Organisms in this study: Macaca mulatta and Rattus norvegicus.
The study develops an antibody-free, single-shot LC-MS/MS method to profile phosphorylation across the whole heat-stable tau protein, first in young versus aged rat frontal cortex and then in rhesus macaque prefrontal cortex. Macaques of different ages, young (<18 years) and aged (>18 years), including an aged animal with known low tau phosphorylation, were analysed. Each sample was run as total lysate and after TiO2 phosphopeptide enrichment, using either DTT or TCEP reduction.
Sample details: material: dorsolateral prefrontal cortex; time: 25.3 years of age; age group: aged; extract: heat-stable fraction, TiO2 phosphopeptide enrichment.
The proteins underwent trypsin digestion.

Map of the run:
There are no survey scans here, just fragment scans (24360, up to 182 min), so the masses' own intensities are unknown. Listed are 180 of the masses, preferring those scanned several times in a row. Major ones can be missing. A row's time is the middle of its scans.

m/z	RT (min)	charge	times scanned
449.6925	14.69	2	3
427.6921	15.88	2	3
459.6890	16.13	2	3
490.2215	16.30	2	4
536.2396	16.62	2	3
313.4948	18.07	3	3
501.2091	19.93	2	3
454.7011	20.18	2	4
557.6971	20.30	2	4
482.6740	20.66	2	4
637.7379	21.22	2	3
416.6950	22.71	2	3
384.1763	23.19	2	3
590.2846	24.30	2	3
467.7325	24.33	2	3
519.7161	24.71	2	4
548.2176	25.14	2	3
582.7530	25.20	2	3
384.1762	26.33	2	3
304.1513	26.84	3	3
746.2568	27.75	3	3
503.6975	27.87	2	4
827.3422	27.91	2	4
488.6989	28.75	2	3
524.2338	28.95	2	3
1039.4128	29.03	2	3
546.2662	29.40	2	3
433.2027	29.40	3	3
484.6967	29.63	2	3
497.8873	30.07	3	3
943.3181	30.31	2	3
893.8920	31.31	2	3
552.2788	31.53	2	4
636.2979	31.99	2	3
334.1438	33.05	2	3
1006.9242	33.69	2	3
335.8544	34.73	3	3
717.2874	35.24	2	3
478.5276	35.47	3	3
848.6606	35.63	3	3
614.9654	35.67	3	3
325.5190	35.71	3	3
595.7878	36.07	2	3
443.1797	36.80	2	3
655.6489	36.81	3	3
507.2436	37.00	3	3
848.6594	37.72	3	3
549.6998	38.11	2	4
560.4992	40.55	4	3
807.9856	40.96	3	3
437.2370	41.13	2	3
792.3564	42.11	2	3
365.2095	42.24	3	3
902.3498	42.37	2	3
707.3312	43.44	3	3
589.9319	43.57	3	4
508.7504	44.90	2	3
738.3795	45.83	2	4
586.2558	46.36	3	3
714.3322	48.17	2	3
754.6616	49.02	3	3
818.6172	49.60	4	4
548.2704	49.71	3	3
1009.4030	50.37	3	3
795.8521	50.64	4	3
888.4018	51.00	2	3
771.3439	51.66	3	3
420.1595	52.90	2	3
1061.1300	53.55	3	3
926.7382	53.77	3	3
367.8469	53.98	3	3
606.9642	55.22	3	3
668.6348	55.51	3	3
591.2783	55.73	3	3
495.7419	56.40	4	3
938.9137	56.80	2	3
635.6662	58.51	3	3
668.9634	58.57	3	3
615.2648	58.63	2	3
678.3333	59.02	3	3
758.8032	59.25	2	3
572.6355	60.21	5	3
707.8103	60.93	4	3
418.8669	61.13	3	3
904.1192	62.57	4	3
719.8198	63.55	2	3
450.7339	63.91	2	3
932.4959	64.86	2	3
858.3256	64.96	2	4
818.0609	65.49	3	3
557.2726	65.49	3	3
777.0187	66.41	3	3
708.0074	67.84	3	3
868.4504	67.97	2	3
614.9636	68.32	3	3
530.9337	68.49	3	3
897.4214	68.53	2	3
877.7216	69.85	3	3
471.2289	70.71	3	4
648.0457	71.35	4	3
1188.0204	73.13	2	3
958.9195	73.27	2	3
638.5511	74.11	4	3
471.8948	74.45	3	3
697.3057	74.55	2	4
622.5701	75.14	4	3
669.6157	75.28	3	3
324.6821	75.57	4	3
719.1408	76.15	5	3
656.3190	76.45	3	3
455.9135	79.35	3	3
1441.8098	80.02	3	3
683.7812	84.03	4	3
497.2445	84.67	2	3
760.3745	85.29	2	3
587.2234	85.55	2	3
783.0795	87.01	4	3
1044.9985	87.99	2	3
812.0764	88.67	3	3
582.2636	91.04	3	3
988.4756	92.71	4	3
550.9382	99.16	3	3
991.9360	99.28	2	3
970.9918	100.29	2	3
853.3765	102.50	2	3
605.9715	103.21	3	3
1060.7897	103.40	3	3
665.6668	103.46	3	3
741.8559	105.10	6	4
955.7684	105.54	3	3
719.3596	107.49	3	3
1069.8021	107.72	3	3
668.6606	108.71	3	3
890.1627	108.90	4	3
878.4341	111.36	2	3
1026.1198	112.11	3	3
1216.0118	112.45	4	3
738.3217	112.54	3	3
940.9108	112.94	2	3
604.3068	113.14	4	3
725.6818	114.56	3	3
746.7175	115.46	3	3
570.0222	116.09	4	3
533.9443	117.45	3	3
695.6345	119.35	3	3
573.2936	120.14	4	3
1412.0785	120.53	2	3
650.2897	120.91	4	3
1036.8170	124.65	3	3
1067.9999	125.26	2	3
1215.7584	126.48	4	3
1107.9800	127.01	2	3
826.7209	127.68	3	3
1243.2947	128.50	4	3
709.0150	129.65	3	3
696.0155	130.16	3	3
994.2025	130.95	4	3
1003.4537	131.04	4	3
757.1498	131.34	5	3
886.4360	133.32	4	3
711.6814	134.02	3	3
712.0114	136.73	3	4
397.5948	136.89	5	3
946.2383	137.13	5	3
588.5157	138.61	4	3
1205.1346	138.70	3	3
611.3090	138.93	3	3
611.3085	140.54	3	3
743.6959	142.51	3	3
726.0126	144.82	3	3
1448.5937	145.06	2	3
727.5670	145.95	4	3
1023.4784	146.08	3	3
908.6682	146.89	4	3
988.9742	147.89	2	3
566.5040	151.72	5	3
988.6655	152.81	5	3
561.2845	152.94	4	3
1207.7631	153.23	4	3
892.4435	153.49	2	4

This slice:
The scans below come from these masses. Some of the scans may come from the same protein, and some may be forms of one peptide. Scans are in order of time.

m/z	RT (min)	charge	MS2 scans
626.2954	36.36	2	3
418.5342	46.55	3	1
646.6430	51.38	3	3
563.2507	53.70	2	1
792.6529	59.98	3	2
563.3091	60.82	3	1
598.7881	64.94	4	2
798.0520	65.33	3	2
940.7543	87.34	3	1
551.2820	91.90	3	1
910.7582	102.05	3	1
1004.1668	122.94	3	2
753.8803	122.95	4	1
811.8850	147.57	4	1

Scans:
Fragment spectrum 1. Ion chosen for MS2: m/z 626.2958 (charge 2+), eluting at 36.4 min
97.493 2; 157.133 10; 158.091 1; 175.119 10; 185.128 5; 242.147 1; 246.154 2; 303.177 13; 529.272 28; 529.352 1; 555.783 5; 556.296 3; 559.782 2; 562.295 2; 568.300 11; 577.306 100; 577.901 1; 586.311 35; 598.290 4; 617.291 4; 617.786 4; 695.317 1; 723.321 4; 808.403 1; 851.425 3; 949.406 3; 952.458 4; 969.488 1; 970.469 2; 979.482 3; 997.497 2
Putative peptide: ALGSARS[+79.9663]PEGAR
How sure: probable
Also possible: ALGS[+79.9663]ARSPEGAR - outside chance
The peaks do not settle the modification site.
From: G protein regulated inducer of neurite outgrowth 1 (GPRIN1, F6Z5B6)
Fragment ions (first sequence):
97.493 2 = ?; 157.133 10 = a2; 158.091 1 = y1-NH3; 175.119 10 = y1; 185.128 5 = b2; 242.147 1 = b3; 246.154 2 = y2; 303.177 13 = y3; 529.272 28 = y5; 529.352 1 = ?; 555.783 5 = ?; 556.296 3 = ?; 559.782 2 = ?; 562.295 2 = ?; 568.300 11 = ?; 577.306 100 = parent-H3PO4++; 577.901 1 = ?; 586.311 35 = ?; 598.290 4 = y6-H3PO4; 617.291 4 = parent-H2O++; 617.786 4 = parent-NH3++; 695.317 1 = ?; 723.321 4 = b7; 808.403 1 = ?; 851.425 3 = b9-H3PO4; 949.406 3 = b9; 952.458 4 = ?; 969.488 1 = y10-H3PO4; 970.469 2 = ?; 979.482 3 = b11-H3PO4; 997.497 2 = ?

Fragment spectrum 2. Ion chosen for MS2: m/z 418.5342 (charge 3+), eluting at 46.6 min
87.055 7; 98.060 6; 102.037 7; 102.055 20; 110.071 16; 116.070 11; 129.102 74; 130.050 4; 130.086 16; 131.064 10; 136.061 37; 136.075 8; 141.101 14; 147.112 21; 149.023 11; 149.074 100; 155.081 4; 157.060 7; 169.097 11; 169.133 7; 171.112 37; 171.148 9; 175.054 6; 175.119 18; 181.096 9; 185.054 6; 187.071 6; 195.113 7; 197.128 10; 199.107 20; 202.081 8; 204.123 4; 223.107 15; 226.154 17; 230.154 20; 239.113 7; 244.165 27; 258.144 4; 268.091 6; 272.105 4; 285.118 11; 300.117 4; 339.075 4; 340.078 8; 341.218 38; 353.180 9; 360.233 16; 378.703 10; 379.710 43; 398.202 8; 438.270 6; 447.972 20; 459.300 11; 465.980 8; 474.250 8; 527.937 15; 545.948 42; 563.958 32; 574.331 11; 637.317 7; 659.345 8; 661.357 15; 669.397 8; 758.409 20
Putative peptide: SNT[+79.9663]LPSDVGRK
How sure: probable
From: Glutamate receptor-interacting protein 1 (Grip1, P97879, Rattus norvegicus)
Fragment ions:
87.055 7 = imm N; 98.060 6 = ?; 102.037 7 = ?; 102.055 20 = ?; 110.071 16 = ?; 116.070 11 = ?; 129.102 74 = y1-H2O; 130.050 4 = ?; 130.086 16 = y1-NH3; 131.064 10 = ?; 136.061 37 = ?; 136.075 8 = ?; 141.101 14 = ?; 147.112 21 = y1; 149.023 11 = ?; 149.074 100 = ?; 155.081 4 = ?; 157.060 7 = ?; 169.097 11 = ?; 169.133 7 = ?; 171.112 37 = ?; 171.148 9 = ?; 175.054 6 = ?; 175.119 18 = ?; 181.096 9 = ?; 185.054 6 = b2-NH3; 187.071 6 = ?; 195.113 7 = ?; 197.128 10 = ?; 199.107 20 = ?; 202.081 8 = b2; 204.123 4 = ?; 223.107 15 = ?; 226.154 17 = ?; 230.154 20 = y4++; 239.113 7 = ?; 244.165 27 = ?; 258.144 4 = ?; 268.091 6 = ?; 272.105 4 = ?; 285.118 11 = b3-H3PO4; 300.117 4 = int(PSD); 339.075 4 = ?; 340.078 8 = ?; 341.218 38 = ?; 353.180 9 = ?; 360.233 16 = y3; 378.703 10 = ?; 379.710 43 = y7++; 398.202 8 = b4-H3PO4; 438.270 6 = ?; 447.972 20 = ?; 459.300 11 = y4; 465.980 8 = ?; 474.250 8 = ?; 527.937 15 = ?; 545.948 42 = ?; 563.958 32 = ?; 574.331 11 = y5; 637.317 7 = ?; 659.345 8 = ?; 661.357 15 = y6; 669.397 8 = ?; 758.409 20 = y7

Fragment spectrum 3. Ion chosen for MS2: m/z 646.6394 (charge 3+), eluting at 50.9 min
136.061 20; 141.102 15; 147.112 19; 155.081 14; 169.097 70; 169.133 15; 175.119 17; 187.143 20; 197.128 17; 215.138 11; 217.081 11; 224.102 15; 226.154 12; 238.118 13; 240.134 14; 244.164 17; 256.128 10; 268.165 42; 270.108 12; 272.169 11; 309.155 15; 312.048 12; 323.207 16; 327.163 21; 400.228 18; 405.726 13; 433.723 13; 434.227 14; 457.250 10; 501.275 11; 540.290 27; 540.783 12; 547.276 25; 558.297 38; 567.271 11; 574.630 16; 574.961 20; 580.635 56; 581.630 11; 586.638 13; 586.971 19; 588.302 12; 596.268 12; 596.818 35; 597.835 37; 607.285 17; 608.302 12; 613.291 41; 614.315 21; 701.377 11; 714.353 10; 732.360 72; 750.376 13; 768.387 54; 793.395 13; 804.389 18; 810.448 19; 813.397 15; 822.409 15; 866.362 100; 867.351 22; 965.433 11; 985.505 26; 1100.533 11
Putative peptide: LTPGS[+79.9663]SSKN[+0.9840]GPVSSGTGAPR
How sure: probable
From: G protein regulated inducer of neurite outgrowth 1 (GPRIN1, F6Z5B6)
Fragment ions:
136.061 20 = ?; 141.102 15 = ?; 147.112 19 = ?; 155.081 14 = ?; 169.097 70 = ?; 169.133 15 = ?; 175.119 17 = y1; 187.143 20 = a2; 197.128 17 = b2-H2O; 215.138 11 = b2; 217.081 11 = ?; 224.102 15 = ?; 226.154 12 = ?; 238.118 13 = int(TPG-H2O); 240.134 14 = ?; 244.164 17 = ?; 256.128 10 = int(TPG); 268.165 42 = ?; 270.108 12 = int(N[+0.9840]GP); 272.169 11 = y2; 309.155 15 = ?; 312.048 12 = ?; 323.207 16 = ?; 327.163 21 = int(TGAP); 400.228 18 = y4; 405.726 13 = ?; 433.723 13 = ?; 434.227 14 = ?; 457.250 10 = ?; 501.275 11 = y5; 540.290 27 = y6-H2O; 540.783 12 = ?; 547.276 25 = ?; 558.297 38 = y6; 567.271 11 = ?; 574.630 16 = ?; 574.961 20 = ?; 580.635 56 = ?; 581.630 11 = ?; 586.638 13 = ?; 586.971 19 = ?; 588.302 12 = ?; 596.268 12 = ?; 596.818 35 = ?; 597.835 37 = ?; 607.285 17 = ?; 608.302 12 = ?; 613.291 41 = ?; 614.315 21 = ?; 701.377 11 = ?; 714.353 10 = y8-H2O; 732.360 72 = y8; 750.376 13 = ?; 768.387 54 = ?; 793.395 13 = ?; 804.389 18 = ?; 810.448 19 = ?; 813.397 15 = y18-H3PO4++; 822.409 15 = ?; 866.362 100 = ?; 867.351 22 = ?; 965.433 11 = ?; 985.505 26 = y11; 1100.533 11 = y12

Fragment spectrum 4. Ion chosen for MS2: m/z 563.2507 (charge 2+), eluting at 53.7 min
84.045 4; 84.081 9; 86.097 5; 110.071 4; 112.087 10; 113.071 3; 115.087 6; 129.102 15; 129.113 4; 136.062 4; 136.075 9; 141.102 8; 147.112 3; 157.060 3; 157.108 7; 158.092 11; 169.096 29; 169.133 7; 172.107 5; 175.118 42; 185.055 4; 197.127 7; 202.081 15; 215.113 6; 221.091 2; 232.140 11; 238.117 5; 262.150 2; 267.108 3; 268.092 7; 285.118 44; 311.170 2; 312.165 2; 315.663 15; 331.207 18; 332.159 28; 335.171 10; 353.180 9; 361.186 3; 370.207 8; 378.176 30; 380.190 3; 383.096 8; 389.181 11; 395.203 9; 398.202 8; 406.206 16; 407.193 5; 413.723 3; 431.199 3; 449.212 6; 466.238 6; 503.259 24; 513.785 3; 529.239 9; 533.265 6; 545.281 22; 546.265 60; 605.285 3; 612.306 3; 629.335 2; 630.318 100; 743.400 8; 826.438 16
Relative to scan 2, the neutral mass is about 128.09 Da lighter. Shared peaks include scan 2's b2. Moved by the same mass, divided by the ion's charge: scan 2's y3 to 232.140 (y2 here), y4 to 331.207 (y3 here), y6 to 533.265 (y5 here), y7 to 630.318 (y6 here), y7++ to 315.663 (y6++ here).
Putative peptide: SNT[+79.9663]LPSDVGR
How sure: secure
From: Glutamate receptor-interacting protein 1 (Grip1, P97879, Rattus norvegicus)
Fragment ions:
84.045 4 = ?; 84.081 9 = ?; 86.097 5 = imm L/I; 110.071 4 = ?; 112.087 10 = imm R-NH3; 113.071 3 = ?; 115.087 6 = ?; 129.102 15 = ?; 129.113 4 = imm R; 136.062 4 = ?; 136.075 9 = ?; 141.102 8 = ?; 147.112 3 = ?; 157.060 3 = ?; 157.108 7 = y1-H2O; 158.092 11 = y1-NH3; 169.096 29 = ?; 169.133 7 = ?; 172.107 5 = ?; 175.118 42 = y1; 185.055 4 = b2-NH3; 197.127 7 = ?; 202.081 15 = b2; 215.113 6 = y2-NH3; 221.091 2 = ?; 232.140 11 = y2; 238.117 5 = ?; 262.150 2 = ?; 267.108 3 = ?; 268.092 7 = ?; 285.118 44 = b3-H3PO4; 311.170 2 = ?; 312.165 2 = ?; 315.663 15 = y6++; 331.207 18 = y3; 332.159 28 = ?; 335.171 10 = ?; 353.180 9 = ?; 361.186 3 = ?; 370.207 8 = ?; 378.176 30 = ?; 380.190 3 = ?; 383.096 8 = b3; 389.181 11 = ?; 395.203 9 = ?; 398.202 8 = b4-H3PO4; 406.206 16 = ?; 407.193 5 = ?; 413.723 3 = y8-H3PO4++; 431.199 3 = ?; 449.212 6 = ?; 466.238 6 = ?; 503.259 24 = ?; 513.785 3 = ?; 529.239 9 = ?; 533.265 6 = y5; 545.281 22 = ?; 546.265 60 = ?; 605.285 3 = ?; 612.306 3 = y6-H2O; 629.335 2 = ?; 630.318 100 = y6; 743.400 8 = y7; 826.438 16 = y8-H3PO4

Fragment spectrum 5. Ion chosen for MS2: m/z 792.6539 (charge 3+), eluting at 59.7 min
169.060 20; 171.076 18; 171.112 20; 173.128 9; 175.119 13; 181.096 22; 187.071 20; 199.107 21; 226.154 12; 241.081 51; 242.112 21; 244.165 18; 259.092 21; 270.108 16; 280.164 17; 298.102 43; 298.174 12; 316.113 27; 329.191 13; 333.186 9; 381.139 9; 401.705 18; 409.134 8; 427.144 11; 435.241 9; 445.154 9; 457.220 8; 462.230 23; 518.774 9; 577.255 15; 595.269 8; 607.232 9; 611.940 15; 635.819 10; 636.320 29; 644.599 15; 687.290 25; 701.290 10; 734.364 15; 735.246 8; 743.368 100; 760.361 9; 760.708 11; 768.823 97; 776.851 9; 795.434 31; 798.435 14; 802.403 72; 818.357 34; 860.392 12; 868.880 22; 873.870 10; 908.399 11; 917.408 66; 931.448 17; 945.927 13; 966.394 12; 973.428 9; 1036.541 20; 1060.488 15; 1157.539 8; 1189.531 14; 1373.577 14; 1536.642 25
Putative peptide: EGEEPTVYS[+79.9663]DEEEPKDESAR
How sure: secure
From: Membrane-associated progesterone receptor component 1 (PGRMC1, H9ESH1)
Fragment ions:
169.060 20 = b2-H2O; 171.076 18 = ?; 171.112 20 = int(PT-CO); 173.128 9 = ?; 175.119 13 = y1; 181.096 22 = int(PT-H2O); 187.071 20 = b2; 199.107 21 = int(PT); 226.154 12 = int(PK); 241.081 51 = int(EE-H2O); 242.112 21 = ?; 244.165 18 = ?; 259.092 21 = int(EE); 270.108 16 = ?; 280.164 17 = int(PTV-H2O); 298.102 43 = b3-H2O; 298.174 12 = int(PTV); 316.113 27 = b3; 329.191 13 = ?; 333.186 9 = y3; 381.139 9 = ?; 401.705 18 = y7++; 409.134 8 = ?; 427.144 11 = b4-H2O; 435.241 9 = ?; 445.154 9 = b4; 457.220 8 = y8-H2O++; 462.230 23 = y4; 518.774 9 = ?; 577.255 15 = y5; 595.269 8 = y10++; 607.232 9 = ?; 611.940 15 = ?; 635.819 10 = ?; 636.320 29 = ?; 644.599 15 = ?; 687.290 25 = y12-H3PO4++; 701.290 10 = ?; 734.364 15 = ?; 735.246 8 = ?; 743.368 100 = ?; 760.361 9 = ?; 760.708 11 = ?; 768.823 97 = y13-H3PO4++; 776.851 9 = ?; 795.434 31 = ?; 798.435 14 = ?; 802.403 72 = y7; 818.357 34 = y14-H3PO4++; 860.392 12 = ?; 868.880 22 = y15-H3PO4++; 873.870 10 = ?; 908.399 11 = ?; 917.408 66 = y16-H3PO4++; 931.448 17 = y8; 945.927 13 = ?; 966.394 12 = y16++; 973.428 9 = ?; 1036.541 20 = ?; 1060.488 15 = y9; 1157.539 8 = ?; 1189.531 14 = y10; 1373.577 14 = y12-H3PO4; 1536.642 25 = y13-H3PO4

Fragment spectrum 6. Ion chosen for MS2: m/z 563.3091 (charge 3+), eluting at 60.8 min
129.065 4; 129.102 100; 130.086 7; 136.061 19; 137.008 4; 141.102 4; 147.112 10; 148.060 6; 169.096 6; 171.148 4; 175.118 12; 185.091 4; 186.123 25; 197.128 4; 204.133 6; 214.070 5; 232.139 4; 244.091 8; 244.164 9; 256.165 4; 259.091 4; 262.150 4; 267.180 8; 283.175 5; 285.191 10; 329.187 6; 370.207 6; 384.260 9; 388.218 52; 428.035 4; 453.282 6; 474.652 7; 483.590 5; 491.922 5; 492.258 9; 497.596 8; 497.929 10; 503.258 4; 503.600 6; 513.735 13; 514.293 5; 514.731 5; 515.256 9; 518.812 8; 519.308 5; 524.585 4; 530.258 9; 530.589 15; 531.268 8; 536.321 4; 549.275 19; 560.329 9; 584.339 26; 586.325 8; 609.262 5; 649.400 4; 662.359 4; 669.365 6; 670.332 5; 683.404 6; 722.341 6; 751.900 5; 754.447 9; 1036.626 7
Putative peptide: GKVVST[+79.9663]PGKAVPVPSGK
How sure: probable
Also possible: GKVVS[+79.9663]TPGKAVPVPSGK - outside chance
The peaks do not settle the modification site.
From: G protein regulated inducer of neurite outgrowth 1 (GPRIN1, F6Z5B6)
Fragment ions (first sequence):
129.065 4 = ?; 129.102 100 = y1-H2O; 130.086 7 = y1-NH3; 136.061 19 = ?; 137.008 4 = ?; 141.102 4 = ?; 147.112 10 = y1; 148.060 6 = ?; 169.096 6 = b2-NH3; 171.148 4 = ?; 175.118 12 = ?; 185.091 4 = ?; 186.123 25 = b2; 197.128 4 = ?; 204.133 6 = y2; 214.070 5 = ?; 232.139 4 = ?; 244.091 8 = ?; 244.164 9 = ?; 256.165 4 = ?; 259.091 4 = ?; 262.150 4 = ?; 267.180 8 = b3-H2O; 283.175 5 = int(PGK); 285.191 10 = b3; 329.187 6 = ?; 370.207 6 = y4-H2O; 384.260 9 = b4; 388.218 52 = y4; 428.035 4 = ?; 453.282 6 = b5-H2O; 474.652 7 = ?; 483.590 5 = ?; 491.922 5 = ?; 492.258 9 = ?; 497.596 8 = ?; 497.929 10 = ?; 503.258 4 = b10++; 503.600 6 = ?; 513.735 13 = ?; 514.293 5 = ?; 514.731 5 = ?; 515.256 9 = ?; 518.812 8 = y11++; 519.308 5 = ?; 524.585 4 = ?; 530.258 9 = ?; 530.589 15 = ?; 531.268 8 = ?; 536.321 4 = ?; 549.275 19 = ?; 560.329 9 = y12-H3PO4++; 584.339 26 = y6; 586.325 8 = ?; 609.262 5 = ?; 649.400 4 = ?; 662.359 4 = ?; 669.365 6 = ?; 670.332 5 = ?; 683.404 6 = y7; 722.341 6 = ?; 751.900 5 = y15++; 754.447 9 = y8; 1036.626 7 = ?

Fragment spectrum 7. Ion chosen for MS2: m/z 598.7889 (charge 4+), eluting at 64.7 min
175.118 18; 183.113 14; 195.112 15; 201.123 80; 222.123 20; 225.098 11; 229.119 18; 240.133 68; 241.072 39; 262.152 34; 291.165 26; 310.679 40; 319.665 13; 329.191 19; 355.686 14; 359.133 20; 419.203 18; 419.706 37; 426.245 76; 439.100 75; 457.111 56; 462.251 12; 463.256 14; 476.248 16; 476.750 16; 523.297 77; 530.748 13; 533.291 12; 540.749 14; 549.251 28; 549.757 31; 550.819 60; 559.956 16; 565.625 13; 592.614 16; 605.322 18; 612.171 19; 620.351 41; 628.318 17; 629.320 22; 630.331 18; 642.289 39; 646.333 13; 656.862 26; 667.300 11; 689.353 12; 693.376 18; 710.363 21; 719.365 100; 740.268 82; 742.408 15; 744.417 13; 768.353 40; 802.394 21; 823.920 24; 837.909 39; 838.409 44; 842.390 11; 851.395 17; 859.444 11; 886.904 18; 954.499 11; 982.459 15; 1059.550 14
Putative peptide: DLEAAGAERS[+79.9663]PRPEAAAPPPGPR
How sure: probable
From: G protein regulated inducer of neurite outgrowth 1 (GPRIN1, F6Z5B6)
Fragment ions:
175.118 18 = y1; 183.113 14 = ?; 195.112 15 = ?; 201.123 80 = a2; 222.123 20 = ?; 225.098 11 = ?; 229.119 18 = b2; 240.133 68 = int(AAP); 241.072 39 = ?; 262.152 34 = y5++; 291.165 26 = ?; 310.679 40 = y6++; 319.665 13 = ?; 329.191 19 = y3; 355.686 14 = ?; 359.133 20 = ?; 419.203 18 = ?; 419.706 37 = ?; 426.245 76 = y4; 439.100 75 = ?; 457.111 56 = ?; 462.251 12 = ?; 463.256 14 = ?; 476.248 16 = ?; 476.750 16 = ?; 523.297 77 = y5; 530.748 13 = ?; 533.291 12 = ?; 540.749 14 = ?; 549.251 28 = ?; 549.757 31 = ?; 550.819 60 = ?; 559.956 16 = ?; 565.625 13 = ?; 592.614 16 = ?; 605.322 18 = ?; 612.171 19 = ?; 620.351 41 = y6; 628.318 17 = ?; 629.320 22 = ?; 630.331 18 = ?; 642.289 39 = ?; 646.333 13 = ?; 656.862 26 = y13++; 667.300 11 = b12++; 689.353 12 = ?; 693.376 18 = ?; 710.363 21 = ?; 719.365 100 = ?; 740.268 82 = ?; 742.408 15 = ?; 744.417 13 = ?; 768.353 40 = ?; 802.394 21 = b16-H3PO4++; 823.920 24 = ?; 837.909 39 = b17-H3PO4++; 838.409 44 = b17-H3PO4++ isotope; 842.390 11 = b16-H2O++; 851.395 17 = b16++; 859.444 11 = ?; 886.904 18 = b17++; 954.499 11 = ?; 982.459 15 = b10-H3PO4; 1059.550 14 = y11

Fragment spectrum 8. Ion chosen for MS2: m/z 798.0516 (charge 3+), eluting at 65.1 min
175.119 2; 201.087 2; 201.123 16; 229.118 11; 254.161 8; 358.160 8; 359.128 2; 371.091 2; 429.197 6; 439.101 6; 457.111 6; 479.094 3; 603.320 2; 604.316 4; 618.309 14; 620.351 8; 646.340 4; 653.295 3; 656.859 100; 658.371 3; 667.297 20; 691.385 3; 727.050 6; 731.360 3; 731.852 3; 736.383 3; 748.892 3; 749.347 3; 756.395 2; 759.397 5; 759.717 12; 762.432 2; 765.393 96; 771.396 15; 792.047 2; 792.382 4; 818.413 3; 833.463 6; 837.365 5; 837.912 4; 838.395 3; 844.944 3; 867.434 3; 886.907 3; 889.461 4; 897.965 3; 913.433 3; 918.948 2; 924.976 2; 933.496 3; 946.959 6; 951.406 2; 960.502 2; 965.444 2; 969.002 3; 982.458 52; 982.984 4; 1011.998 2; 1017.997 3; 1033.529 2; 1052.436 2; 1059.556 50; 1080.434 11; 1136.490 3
Same neutral mass as scan 7, at another charge and at about the same time. Shared peaks include scan 7's b2, b12++, b17++, y1, y6, y11 and y13++.
Putative peptide: DLEAAGAERS[+79.9663]PRPEAAAPPPGPR
How sure: secure
From: G protein regulated inducer of neurite outgrowth 1 (GPRIN1, F6Z5B6)
Fragment ions:
175.119 2 = y1; 201.087 2 = int(EA); 201.123 16 = a2; 229.118 11 = b2; 254.161 8 = y2-H2O; 358.160 8 = b3; 359.128 2 = ?; 371.091 2 = ?; 429.197 6 = b4; 439.101 6 = ?; 457.111 6 = ?; 479.094 3 = ?; 603.320 2 = y6-NH3; 604.316 4 = ?; 618.309 14 = b12-H3PO4++; 620.351 8 = y6; 646.340 4 = ?; 653.295 3 = ?; 656.859 100 = y13++; 658.371 3 = ?; 667.297 20 = b12++; 691.385 3 = y7; 727.050 6 = ?; 731.360 3 = b14-H3PO4++; 731.852 3 = ?; 736.383 3 = ?; 748.892 3 = ?; 749.347 3 = ?; 756.395 2 = ?; 759.397 5 = ?; 759.717 12 = ?; 762.432 2 = y8; 765.393 96 = parent-H3PO4+++; 771.396 15 = ?; 792.047 2 = parent-H2O+++; 792.382 4 = parent-NH3+++; 818.413 3 = y15++; 833.463 6 = y9; 837.365 5 = ?; 837.912 4 = b17-H3PO4++; 838.395 3 = ?; 844.944 3 = ?; 867.434 3 = ?; 886.907 3 = b17++; 889.461 4 = ?; 897.965 3 = y18-H3PO4++; 913.433 3 = b9; 918.948 2 = ?; 924.976 2 = ?; 933.496 3 = y19-H3PO4++; 946.959 6 = y18++; 951.406 2 = ?; 960.502 2 = ?; 965.444 2 = ?; 969.002 3 = y20-H3PO4++; 982.458 52 = b10-H3PO4; 982.984 4 = ?; 1011.998 2 = b21-H3PO4++; 1017.997 3 = y20++; 1033.529 2 = y21-H3PO4++; 1052.436 2 = a10; 1059.556 50 = y11; 1080.434 11 = b10; 1136.490 3 = ?

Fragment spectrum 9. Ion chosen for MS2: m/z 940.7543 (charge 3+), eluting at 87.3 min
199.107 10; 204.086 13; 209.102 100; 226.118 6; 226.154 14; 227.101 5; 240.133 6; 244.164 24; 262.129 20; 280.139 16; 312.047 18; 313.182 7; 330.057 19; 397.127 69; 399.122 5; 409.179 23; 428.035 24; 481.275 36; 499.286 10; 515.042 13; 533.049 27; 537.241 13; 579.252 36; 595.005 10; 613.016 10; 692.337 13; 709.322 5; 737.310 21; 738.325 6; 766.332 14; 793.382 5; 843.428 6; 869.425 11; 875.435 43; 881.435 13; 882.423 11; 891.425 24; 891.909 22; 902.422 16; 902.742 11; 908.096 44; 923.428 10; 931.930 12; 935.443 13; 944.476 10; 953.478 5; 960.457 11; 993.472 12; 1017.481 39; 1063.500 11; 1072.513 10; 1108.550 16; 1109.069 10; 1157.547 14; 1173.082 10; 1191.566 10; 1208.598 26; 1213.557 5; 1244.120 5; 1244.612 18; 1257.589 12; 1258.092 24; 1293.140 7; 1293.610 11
Putative peptide: HAAEGAAEPELRVS[+79.9663]EDEEKLPAS[+79.9663]PK
How sure: probable
From: a variant or close relative of F-actin monooxygenase (MICAL3, A0A1D5R962)
Fragment ions:
199.107 10 = ?; 204.086 13 = ?; 209.102 100 = b2; 226.118 6 = ?; 226.154 14 = y2-H2O; 227.101 5 = ?; 240.133 6 = ?; 244.164 24 = y2; 262.129 20 = b3-H2O; 280.139 16 = b3; 312.047 18 = ?; 313.182 7 = y3-H3PO4; 330.057 19 = ?; 397.127 69 = ?; 399.122 5 = ?; 409.179 23 = b4; 428.035 24 = ?; 481.275 36 = y5-H3PO4; 499.286 10 = ?; 515.042 13 = ?; 533.049 27 = ?; 537.241 13 = b6; 579.252 36 = y5; 595.005 10 = ?; 613.016 10 = ?; 692.337 13 = y6; 709.322 5 = a8; 737.310 21 = b8; 738.325 6 = ?; 766.332 14 = ?; 793.382 5 = ?; 843.428 6 = ?; 869.425 11 = ?; 875.435 43 = ?; 881.435 13 = ?; 882.423 11 = ?; 891.425 24 = ?; 891.909 22 = ?; 902.422 16 = ?; 902.742 11 = ?; 908.096 44 = parent-H3PO4+++; 923.428 10 = ?; 931.930 12 = ?; 935.443 13 = ?; 944.476 10 = ?; 953.478 5 = ?; 960.457 11 = ?; 993.472 12 = y17-H3PO4++; 1017.481 39 = ?; 1063.500 11 = ?; 1072.513 10 = b20-H3PO4++; 1108.550 16 = ?; 1109.069 10 = ?; 1157.547 14 = y21-H3PO4++; 1173.082 10 = ?; 1191.566 10 = ?; 1208.598 26 = ?; 1213.557 5 = ?; 1244.120 5 = ?; 1244.612 18 = ?; 1257.589 12 = y23-H3PO4++; 1258.092 24 = y23-H3PO4++ isotope; 1293.140 7 = ?; 1293.610 11 = ?

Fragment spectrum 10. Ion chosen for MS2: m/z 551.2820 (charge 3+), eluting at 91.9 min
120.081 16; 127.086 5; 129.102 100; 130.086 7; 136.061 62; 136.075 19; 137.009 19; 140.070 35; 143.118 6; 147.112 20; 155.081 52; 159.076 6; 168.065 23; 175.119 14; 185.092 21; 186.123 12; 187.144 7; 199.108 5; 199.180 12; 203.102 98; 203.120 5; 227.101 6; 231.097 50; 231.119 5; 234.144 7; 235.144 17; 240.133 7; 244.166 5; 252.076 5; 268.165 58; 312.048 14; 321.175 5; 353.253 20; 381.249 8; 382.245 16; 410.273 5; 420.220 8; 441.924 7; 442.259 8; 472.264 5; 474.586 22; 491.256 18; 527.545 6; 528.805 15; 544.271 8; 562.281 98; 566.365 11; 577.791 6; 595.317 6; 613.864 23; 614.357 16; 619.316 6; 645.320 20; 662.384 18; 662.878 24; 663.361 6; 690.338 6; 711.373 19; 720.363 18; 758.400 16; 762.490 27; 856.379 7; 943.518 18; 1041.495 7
Putative peptide: TEPGLLGKLT[+79.9663]PGSSSK
How sure: secure
From: G protein regulated inducer of neurite outgrowth 1 (GPRIN1, F6Z5B6)
Fragment ions:
120.081 16 = ?; 127.086 5 = ?; 129.102 100 = y1-H2O; 130.086 7 = y1-NH3; 136.061 62 = ?; 136.075 19 = ?; 137.009 19 = ?; 140.070 35 = ?; 143.118 6 = ?; 147.112 20 = y1; 155.081 52 = ?; 159.076 6 = ?; 168.065 23 = ?; 175.119 14 = ?; 185.092 21 = ?; 186.123 12 = ?; 187.144 7 = ?; 199.108 5 = ?; 199.180 12 = ?; 203.102 98 = a2; 203.120 5 = ?; 227.101 6 = ?; 231.097 50 = b2; 231.119 5 = ?; 234.144 7 = y2; 235.144 17 = ?; 240.133 7 = ?; 244.166 5 = ?; 252.076 5 = ?; 268.165 58 = int(PGL); 312.048 14 = ?; 321.175 5 = y3; 353.253 20 = ?; 381.249 8 = int(PGLL); 382.245 16 = ?; 410.273 5 = ?; 420.220 8 = ?; 441.924 7 = ?; 442.259 8 = ?; 472.264 5 = y10-H3PO4++; 474.586 22 = y14+++; 491.256 18 = ?; 527.545 6 = ?; 528.805 15 = y11-H3PO4++; 544.271 8 = y6-H2O; 562.281 98 = y6; 566.365 11 = int(PGLLGK); 577.791 6 = y11++; 595.317 6 = ?; 613.864 23 = ?; 614.357 16 = ?; 619.316 6 = ?; 645.320 20 = y7-H3PO4; 662.384 18 = y14-H3PO4++; 662.878 24 = ?; 663.361 6 = ?; 690.338 6 = ?; 711.373 19 = y14++; 720.363 18 = ?; 758.400 16 = y8-H3PO4; 762.490 27 = ?; 856.379 7 = y8; 943.518 18 = y10-H3PO4; 1041.495 7 = y10

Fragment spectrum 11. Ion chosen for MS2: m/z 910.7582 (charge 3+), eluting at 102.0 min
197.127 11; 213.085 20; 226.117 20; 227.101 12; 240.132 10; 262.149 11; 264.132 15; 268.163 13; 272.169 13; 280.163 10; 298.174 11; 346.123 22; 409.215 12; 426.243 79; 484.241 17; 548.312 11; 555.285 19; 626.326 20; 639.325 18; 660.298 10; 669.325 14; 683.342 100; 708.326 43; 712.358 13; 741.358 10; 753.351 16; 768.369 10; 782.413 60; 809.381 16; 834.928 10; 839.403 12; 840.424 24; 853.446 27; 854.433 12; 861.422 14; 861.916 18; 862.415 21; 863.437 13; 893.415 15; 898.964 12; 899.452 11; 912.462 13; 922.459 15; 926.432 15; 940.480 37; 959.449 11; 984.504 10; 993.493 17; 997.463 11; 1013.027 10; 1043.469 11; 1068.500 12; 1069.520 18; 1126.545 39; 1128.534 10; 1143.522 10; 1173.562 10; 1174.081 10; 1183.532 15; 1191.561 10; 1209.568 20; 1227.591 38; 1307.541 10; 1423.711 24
Putative peptide: GGQAS[+79.9663]PEVTLASEPVTGESAVGAEPGPR
How sure: secure
From: Nestin (NES, A0A1D5Q2E6)
Fragment ions:
197.127 11 = int(PV); 213.085 20 = ?; 226.117 20 = ?; 227.101 12 = int(PE); 240.132 10 = ?; 262.149 11 = ?; 264.132 15 = ?; 268.163 13 = ?; 272.169 13 = y2; 280.163 10 = int(PVT-H2O); 298.174 11 = int(PVT); 346.123 22 = ?; 409.215 12 = y4-NH3; 426.243 79 = y4; 484.241 17 = int(PVTGE); 548.312 11 = ?; 555.285 19 = y5; 626.326 20 = y6; 639.325 18 = ?; 660.298 10 = ?; 669.325 14 = ?; 683.342 100 = y7; 708.326 43 = b8-H3PO4; 712.358 13 = y15++; 741.358 10 = ?; 753.351 16 = ?; 768.369 10 = y16-NH3++; 782.413 60 = y8; 809.381 16 = b9-H3PO4; 834.928 10 = ?; 839.403 12 = ?; 840.424 24 = ?; 853.446 27 = y9; 854.433 12 = ?; 861.422 14 = ?; 861.916 18 = ?; 862.415 21 = ?; 863.437 13 = ?; 893.415 15 = ?; 898.964 12 = ?; 899.452 11 = ?; 912.462 13 = y19++; 922.459 15 = b10-H3PO4; 926.432 15 = ?; 940.480 37 = y10; 959.449 11 = ?; 984.504 10 = ?; 993.493 17 = b11-H3PO4; 997.463 11 = ?; 1013.027 10 = ?; 1043.469 11 = ?; 1068.500 12 = ?; 1069.520 18 = y11; 1126.545 39 = y12; 1128.534 10 = ?; 1143.522 10 = ?; 1173.562 10 = ?; 1174.081 10 = ?; 1183.532 15 = ?; 1191.561 10 = ?; 1209.568 20 = b13-H3PO4; 1227.591 38 = y13; 1307.541 10 = b13; 1423.711 24 = y15

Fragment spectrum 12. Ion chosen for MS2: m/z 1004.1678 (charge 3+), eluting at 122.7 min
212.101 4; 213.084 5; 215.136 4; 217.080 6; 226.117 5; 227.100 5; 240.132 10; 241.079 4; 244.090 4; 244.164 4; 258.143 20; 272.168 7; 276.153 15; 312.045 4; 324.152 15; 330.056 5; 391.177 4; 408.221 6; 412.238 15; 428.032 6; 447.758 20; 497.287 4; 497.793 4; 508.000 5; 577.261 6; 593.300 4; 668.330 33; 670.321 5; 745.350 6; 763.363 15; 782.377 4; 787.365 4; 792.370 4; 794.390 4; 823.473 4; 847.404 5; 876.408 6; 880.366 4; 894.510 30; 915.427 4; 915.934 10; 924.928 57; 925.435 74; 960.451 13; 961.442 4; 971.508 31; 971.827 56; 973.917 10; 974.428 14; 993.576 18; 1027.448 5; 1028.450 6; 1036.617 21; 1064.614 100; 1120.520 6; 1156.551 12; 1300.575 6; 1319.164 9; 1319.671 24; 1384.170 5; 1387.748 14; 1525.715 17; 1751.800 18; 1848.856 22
Putative peptide: VRPGSALAAAVAPPEPSEPVRDVS[+79.9663]WDEK
How sure: probable
From: G protein regulated inducer of neurite outgrowth 1 (GPRIN1, F6Z5B6)
Fragment ions:
212.101 4 = ?; 213.084 5 = ?; 215.136 4 = ?; 217.080 6 = int(SE); 226.117 5 = ?; 227.100 5 = int(PE); 240.132 10 = ?; 241.079 4 = ?; 244.090 4 = ?; 244.164 4 = ?; 258.143 20 = y2-H2O; 272.168 7 = ?; 276.153 15 = y2; 312.045 4 = ?; 324.152 15 = int(PPE); 330.056 5 = ?; 391.177 4 = y3; 408.221 6 = ?; 412.238 15 = b9++; 428.032 6 = ?; 447.758 20 = b10++; 497.287 4 = b5; 497.793 4 = ?; 508.000 5 = ?; 577.261 6 = y4; 593.300 4 = ?; 668.330 33 = ?; 670.321 5 = ?; 745.350 6 = y6-H3PO4; 763.363 15 = y13-H3PO4++; 782.377 4 = ?; 787.365 4 = ?; 792.370 4 = ?; 794.390 4 = ?; 823.473 4 = b9; 847.404 5 = ?; 876.408 6 = y15-H3PO4++; 880.366 4 = ?; 894.510 30 = b10; 915.427 4 = ?; 915.934 10 = ?; 924.928 57 = y16-H3PO4++; 925.435 74 = y16-H3PO4++ isotope; 960.451 13 = y17-H3PO4++; 961.442 4 = ?; 971.508 31 = parent-H3PO4+++; 971.827 56 = ?; 973.917 10 = y16++; 974.428 14 = ?; 993.576 18 = b11; 1027.448 5 = ?; 1028.450 6 = ?; 1036.617 21 = a12; 1064.614 100 = b12; 1120.520 6 = ?; 1156.551 12 = ?; 1300.575 6 = ?; 1319.164 9 = b26-H3PO4++; 1319.671 24 = b26-H3PO4++ isotope; 1384.170 5 = ?; 1387.748 14 = b15; 1525.715 17 = y13-H3PO4; 1751.800 18 = y15-H3PO4; 1848.856 22 = y16-H3PO4

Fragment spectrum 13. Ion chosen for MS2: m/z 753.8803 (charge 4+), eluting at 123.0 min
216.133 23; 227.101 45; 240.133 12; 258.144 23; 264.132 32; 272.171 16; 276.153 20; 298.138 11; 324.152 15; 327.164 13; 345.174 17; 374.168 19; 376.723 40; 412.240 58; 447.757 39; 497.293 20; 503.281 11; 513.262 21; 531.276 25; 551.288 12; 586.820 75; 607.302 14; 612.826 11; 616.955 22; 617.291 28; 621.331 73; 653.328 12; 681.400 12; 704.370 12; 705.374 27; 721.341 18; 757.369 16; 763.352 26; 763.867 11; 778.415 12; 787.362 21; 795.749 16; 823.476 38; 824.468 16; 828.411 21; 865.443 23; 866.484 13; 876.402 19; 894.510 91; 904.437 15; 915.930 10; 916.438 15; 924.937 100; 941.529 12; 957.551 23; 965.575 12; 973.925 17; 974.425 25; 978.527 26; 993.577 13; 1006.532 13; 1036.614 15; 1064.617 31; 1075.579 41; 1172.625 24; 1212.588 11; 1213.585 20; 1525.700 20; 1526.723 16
Putative peptide: VRPGSALAAAVAPPEPSEPVRDVS[+79.9663]WDEK isolated at M+2
How sure: uncertain
Also possible: VRPGSALAAAVAPPEPS[+79.9663]EPVRDVSWDEK isolated at M+2 - uncertain
The peaks do not settle the modification site.
From: G protein regulated inducer of neurite outgrowth 1 (GPRIN1, F6Z5B6)
Fragment ions (first sequence):
216.133 23 = ?; 227.101 45 = int(PE); 240.133 12 = ?; 258.144 23 = y2-H2O; 264.132 32 = ?; 272.171 16 = ?; 276.153 20 = y2; 298.138 11 = ?; 324.152 15 = int(PPE); 327.164 13 = ?; 345.174 17 = ?; 374.168 19 = ?; 376.723 40 = b8++; 412.240 58 = b9++; 447.757 39 = b10++; 497.293 20 = b11++; 503.281 11 = ?; 513.262 21 = ?; 531.276 25 = ?; 551.288 12 = b6-NH3; 586.820 75 = ?; 607.302 14 = ?; 612.826 11 = ?; 616.955 22 = ?; 617.291 28 = ?; 621.331 73 = ?; 653.328 12 = ?; 681.400 12 = b7; 704.370 12 = ?; 705.374 27 = ?; 721.341 18 = ?; 757.369 16 = ?; 763.352 26 = ?; 763.867 11 = ?; 778.415 12 = ?; 787.362 21 = ?; 795.749 16 = ?; 823.476 38 = b9; 824.468 16 = ?; 828.411 21 = ?; 865.443 23 = ?; 866.484 13 = ?; 876.402 19 = y15-H3PO4++; 894.510 91 = b10; 904.437 15 = ?; 915.930 10 = ?; 916.438 15 = ?; 924.937 100 = y16-H3PO4++; 941.529 12 = ?; 957.551 23 = ?; 965.575 12 = ?; 973.925 17 = y16++; 974.425 25 = y16++ isotope; 978.527 26 = ?; 993.577 13 = b11; 1006.532 13 = ?; 1036.614 15 = a12; 1064.617 31 = b12; 1075.579 41 = ?; 1172.625 24 = ?; 1212.588 11 = y10-H3PO4; 1213.585 20 = y10-H3PO4 isotope; 1525.700 20 = ?; 1526.723 16 = ?

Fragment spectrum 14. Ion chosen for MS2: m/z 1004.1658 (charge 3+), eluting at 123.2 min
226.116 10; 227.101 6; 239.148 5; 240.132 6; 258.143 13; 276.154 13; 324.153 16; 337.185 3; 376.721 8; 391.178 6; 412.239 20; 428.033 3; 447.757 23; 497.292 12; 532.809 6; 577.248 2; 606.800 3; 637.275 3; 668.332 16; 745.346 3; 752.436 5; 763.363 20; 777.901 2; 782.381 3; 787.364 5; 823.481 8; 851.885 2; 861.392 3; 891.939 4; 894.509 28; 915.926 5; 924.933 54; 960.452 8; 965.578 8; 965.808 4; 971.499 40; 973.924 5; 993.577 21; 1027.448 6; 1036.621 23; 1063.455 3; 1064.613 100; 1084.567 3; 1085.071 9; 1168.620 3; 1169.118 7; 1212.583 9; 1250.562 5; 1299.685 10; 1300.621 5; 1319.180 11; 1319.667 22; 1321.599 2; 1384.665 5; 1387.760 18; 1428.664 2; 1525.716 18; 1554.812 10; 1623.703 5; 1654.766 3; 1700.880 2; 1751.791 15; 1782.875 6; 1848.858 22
The same precursor as scan 12. Recurring here: that scan's b10, b10++, b11, b12, b15, y2, y3 and y16++.
Putative peptide: VRPGSALAAAVAPPEPSEPVRDVS[+79.9663]WDEK
How sure: secure
From: G protein regulated inducer of neurite outgrowth 1 (GPRIN1, F6Z5B6)
Fragment ions:
226.116 10 = ?; 227.101 6 = int(PE); 239.148 5 = b2-NH3; 240.132 6 = ?; 258.143 13 = y2-H2O; 276.154 13 = y2; 324.153 16 = int(PPE); 337.185 3 = ?; 376.721 8 = b8++; 391.178 6 = y3; 412.239 20 = b9++; 428.033 3 = ?; 447.757 23 = b10++; 497.292 12 = b11++; 532.809 6 = b12++; 577.248 2 = ?; 606.800 3 = y10-H3PO4++; 637.275 3 = int(PPEPSE); 668.332 16 = ?; 745.346 3 = y6-H3PO4; 752.436 5 = b8; 763.363 20 = y13-H3PO4++; 777.901 2 = ?; 782.381 3 = ?; 787.364 5 = ?; 823.481 8 = ?; 851.885 2 = ?; 861.392 3 = ?; 891.939 4 = ?; 894.509 28 = b10; 915.926 5 = ?; 924.933 54 = y16-H3PO4++; 960.452 8 = y17-H3PO4++; 965.578 8 = a11; 965.808 4 = ?; 971.499 40 = parent-H3PO4+++; 973.924 5 = y16++; 993.577 21 = b11; 1027.448 6 = ?; 1036.621 23 = a12; 1063.455 3 = ?; 1064.613 100 = b12; 1084.567 3 = b22++; 1085.071 9 = ?; 1168.620 3 = b24-H3PO4++; 1169.118 7 = ?; 1212.583 9 = y10-H3PO4; 1250.562 5 = ?; 1299.685 10 = ?; 1300.621 5 = ?; 1319.180 11 = ?; 1319.667 22 = ?; 1321.599 2 = ?; 1384.665 5 = ?; 1387.760 18 = b15; 1428.664 2 = y12-H3PO4; 1525.716 18 = y13-H3PO4; 1554.812 10 = b17-NH3; 1623.703 5 = y13; 1654.766 3 = y14-H3PO4; 1700.880 2 = b18; 1751.791 15 = ?; 1782.875 6 = ?; 1848.858 22 = y16-H3PO4

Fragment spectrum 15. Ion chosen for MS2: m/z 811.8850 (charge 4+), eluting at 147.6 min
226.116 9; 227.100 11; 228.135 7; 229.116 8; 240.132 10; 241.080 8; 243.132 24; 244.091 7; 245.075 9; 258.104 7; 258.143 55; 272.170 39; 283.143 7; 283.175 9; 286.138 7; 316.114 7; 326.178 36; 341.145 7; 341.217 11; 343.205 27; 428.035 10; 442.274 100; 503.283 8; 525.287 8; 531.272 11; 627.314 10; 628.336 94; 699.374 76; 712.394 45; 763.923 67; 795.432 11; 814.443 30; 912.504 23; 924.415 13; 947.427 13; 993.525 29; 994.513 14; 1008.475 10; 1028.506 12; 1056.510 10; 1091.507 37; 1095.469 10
Putative peptide: unidentified

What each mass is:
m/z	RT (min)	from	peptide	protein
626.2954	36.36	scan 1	ALGSARS[+79.9663]PEGAR (site uncertain)	GPRIN1
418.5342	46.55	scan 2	SNT[+79.9663]LPSDVGRK	Grip1
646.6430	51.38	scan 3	LTPGS[+79.9663]SSKN[+0.9840]GPVSSGTGAPR	GPRIN1
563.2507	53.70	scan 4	SNT[+79.9663]LPSDVGR	Grip1
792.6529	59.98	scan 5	EGEEPTVYS[+79.9663]DEEEPKDESAR	PGRMC1
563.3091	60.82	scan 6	GKVVST[+79.9663]PGKAVPVPSGK (site uncertain)	GPRIN1
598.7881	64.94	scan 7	DLEAAGAERS[+79.9663]PRPEAAAPPPGPR	GPRIN1
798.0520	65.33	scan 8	DLEAAGAERS[+79.9663]PRPEAAAPPPGPR	GPRIN1
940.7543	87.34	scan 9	HAAEGAAEPELRVS[+79.9663]EDEEKLPAS[+79.9663]PK	a variant or close relative of MICAL3
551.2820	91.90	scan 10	TEPGLLGKLT[+79.9663]PGSSSK	GPRIN1
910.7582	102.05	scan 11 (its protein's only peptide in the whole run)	GGQAS[+79.9663]PEVTLASEPVTGESAVGAEPGPR	NES (rests on one peptide)
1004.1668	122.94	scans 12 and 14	VRPGSALAAAVAPPEPSEPVRDVS[+79.9663]WDEK	GPRIN1
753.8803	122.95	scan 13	VRPGSALAAAVAPPEPSEPVRDVS[+79.9663]WDEK isolated at M+2 (site uncertain)	GPRIN1
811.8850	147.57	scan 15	unknown	-

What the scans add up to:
- Scans 1, 3, 6, 7, 8, 10, 12, 13 and 14: 6 peptides of G protein regulated inducer of neurite outgrowth 1 (GPRIN1, F6Z5B6). These scans cover residues 262-289, 521-537, 681-692, 717-739 and 845-872 of its 962 residues.
- Scans 2 and 4: 2 peptides of Glutamate receptor-interacting protein 1 (Grip1, P97879, Rattus norvegicus). These scans cover residues 954-964 of its 1112 residues.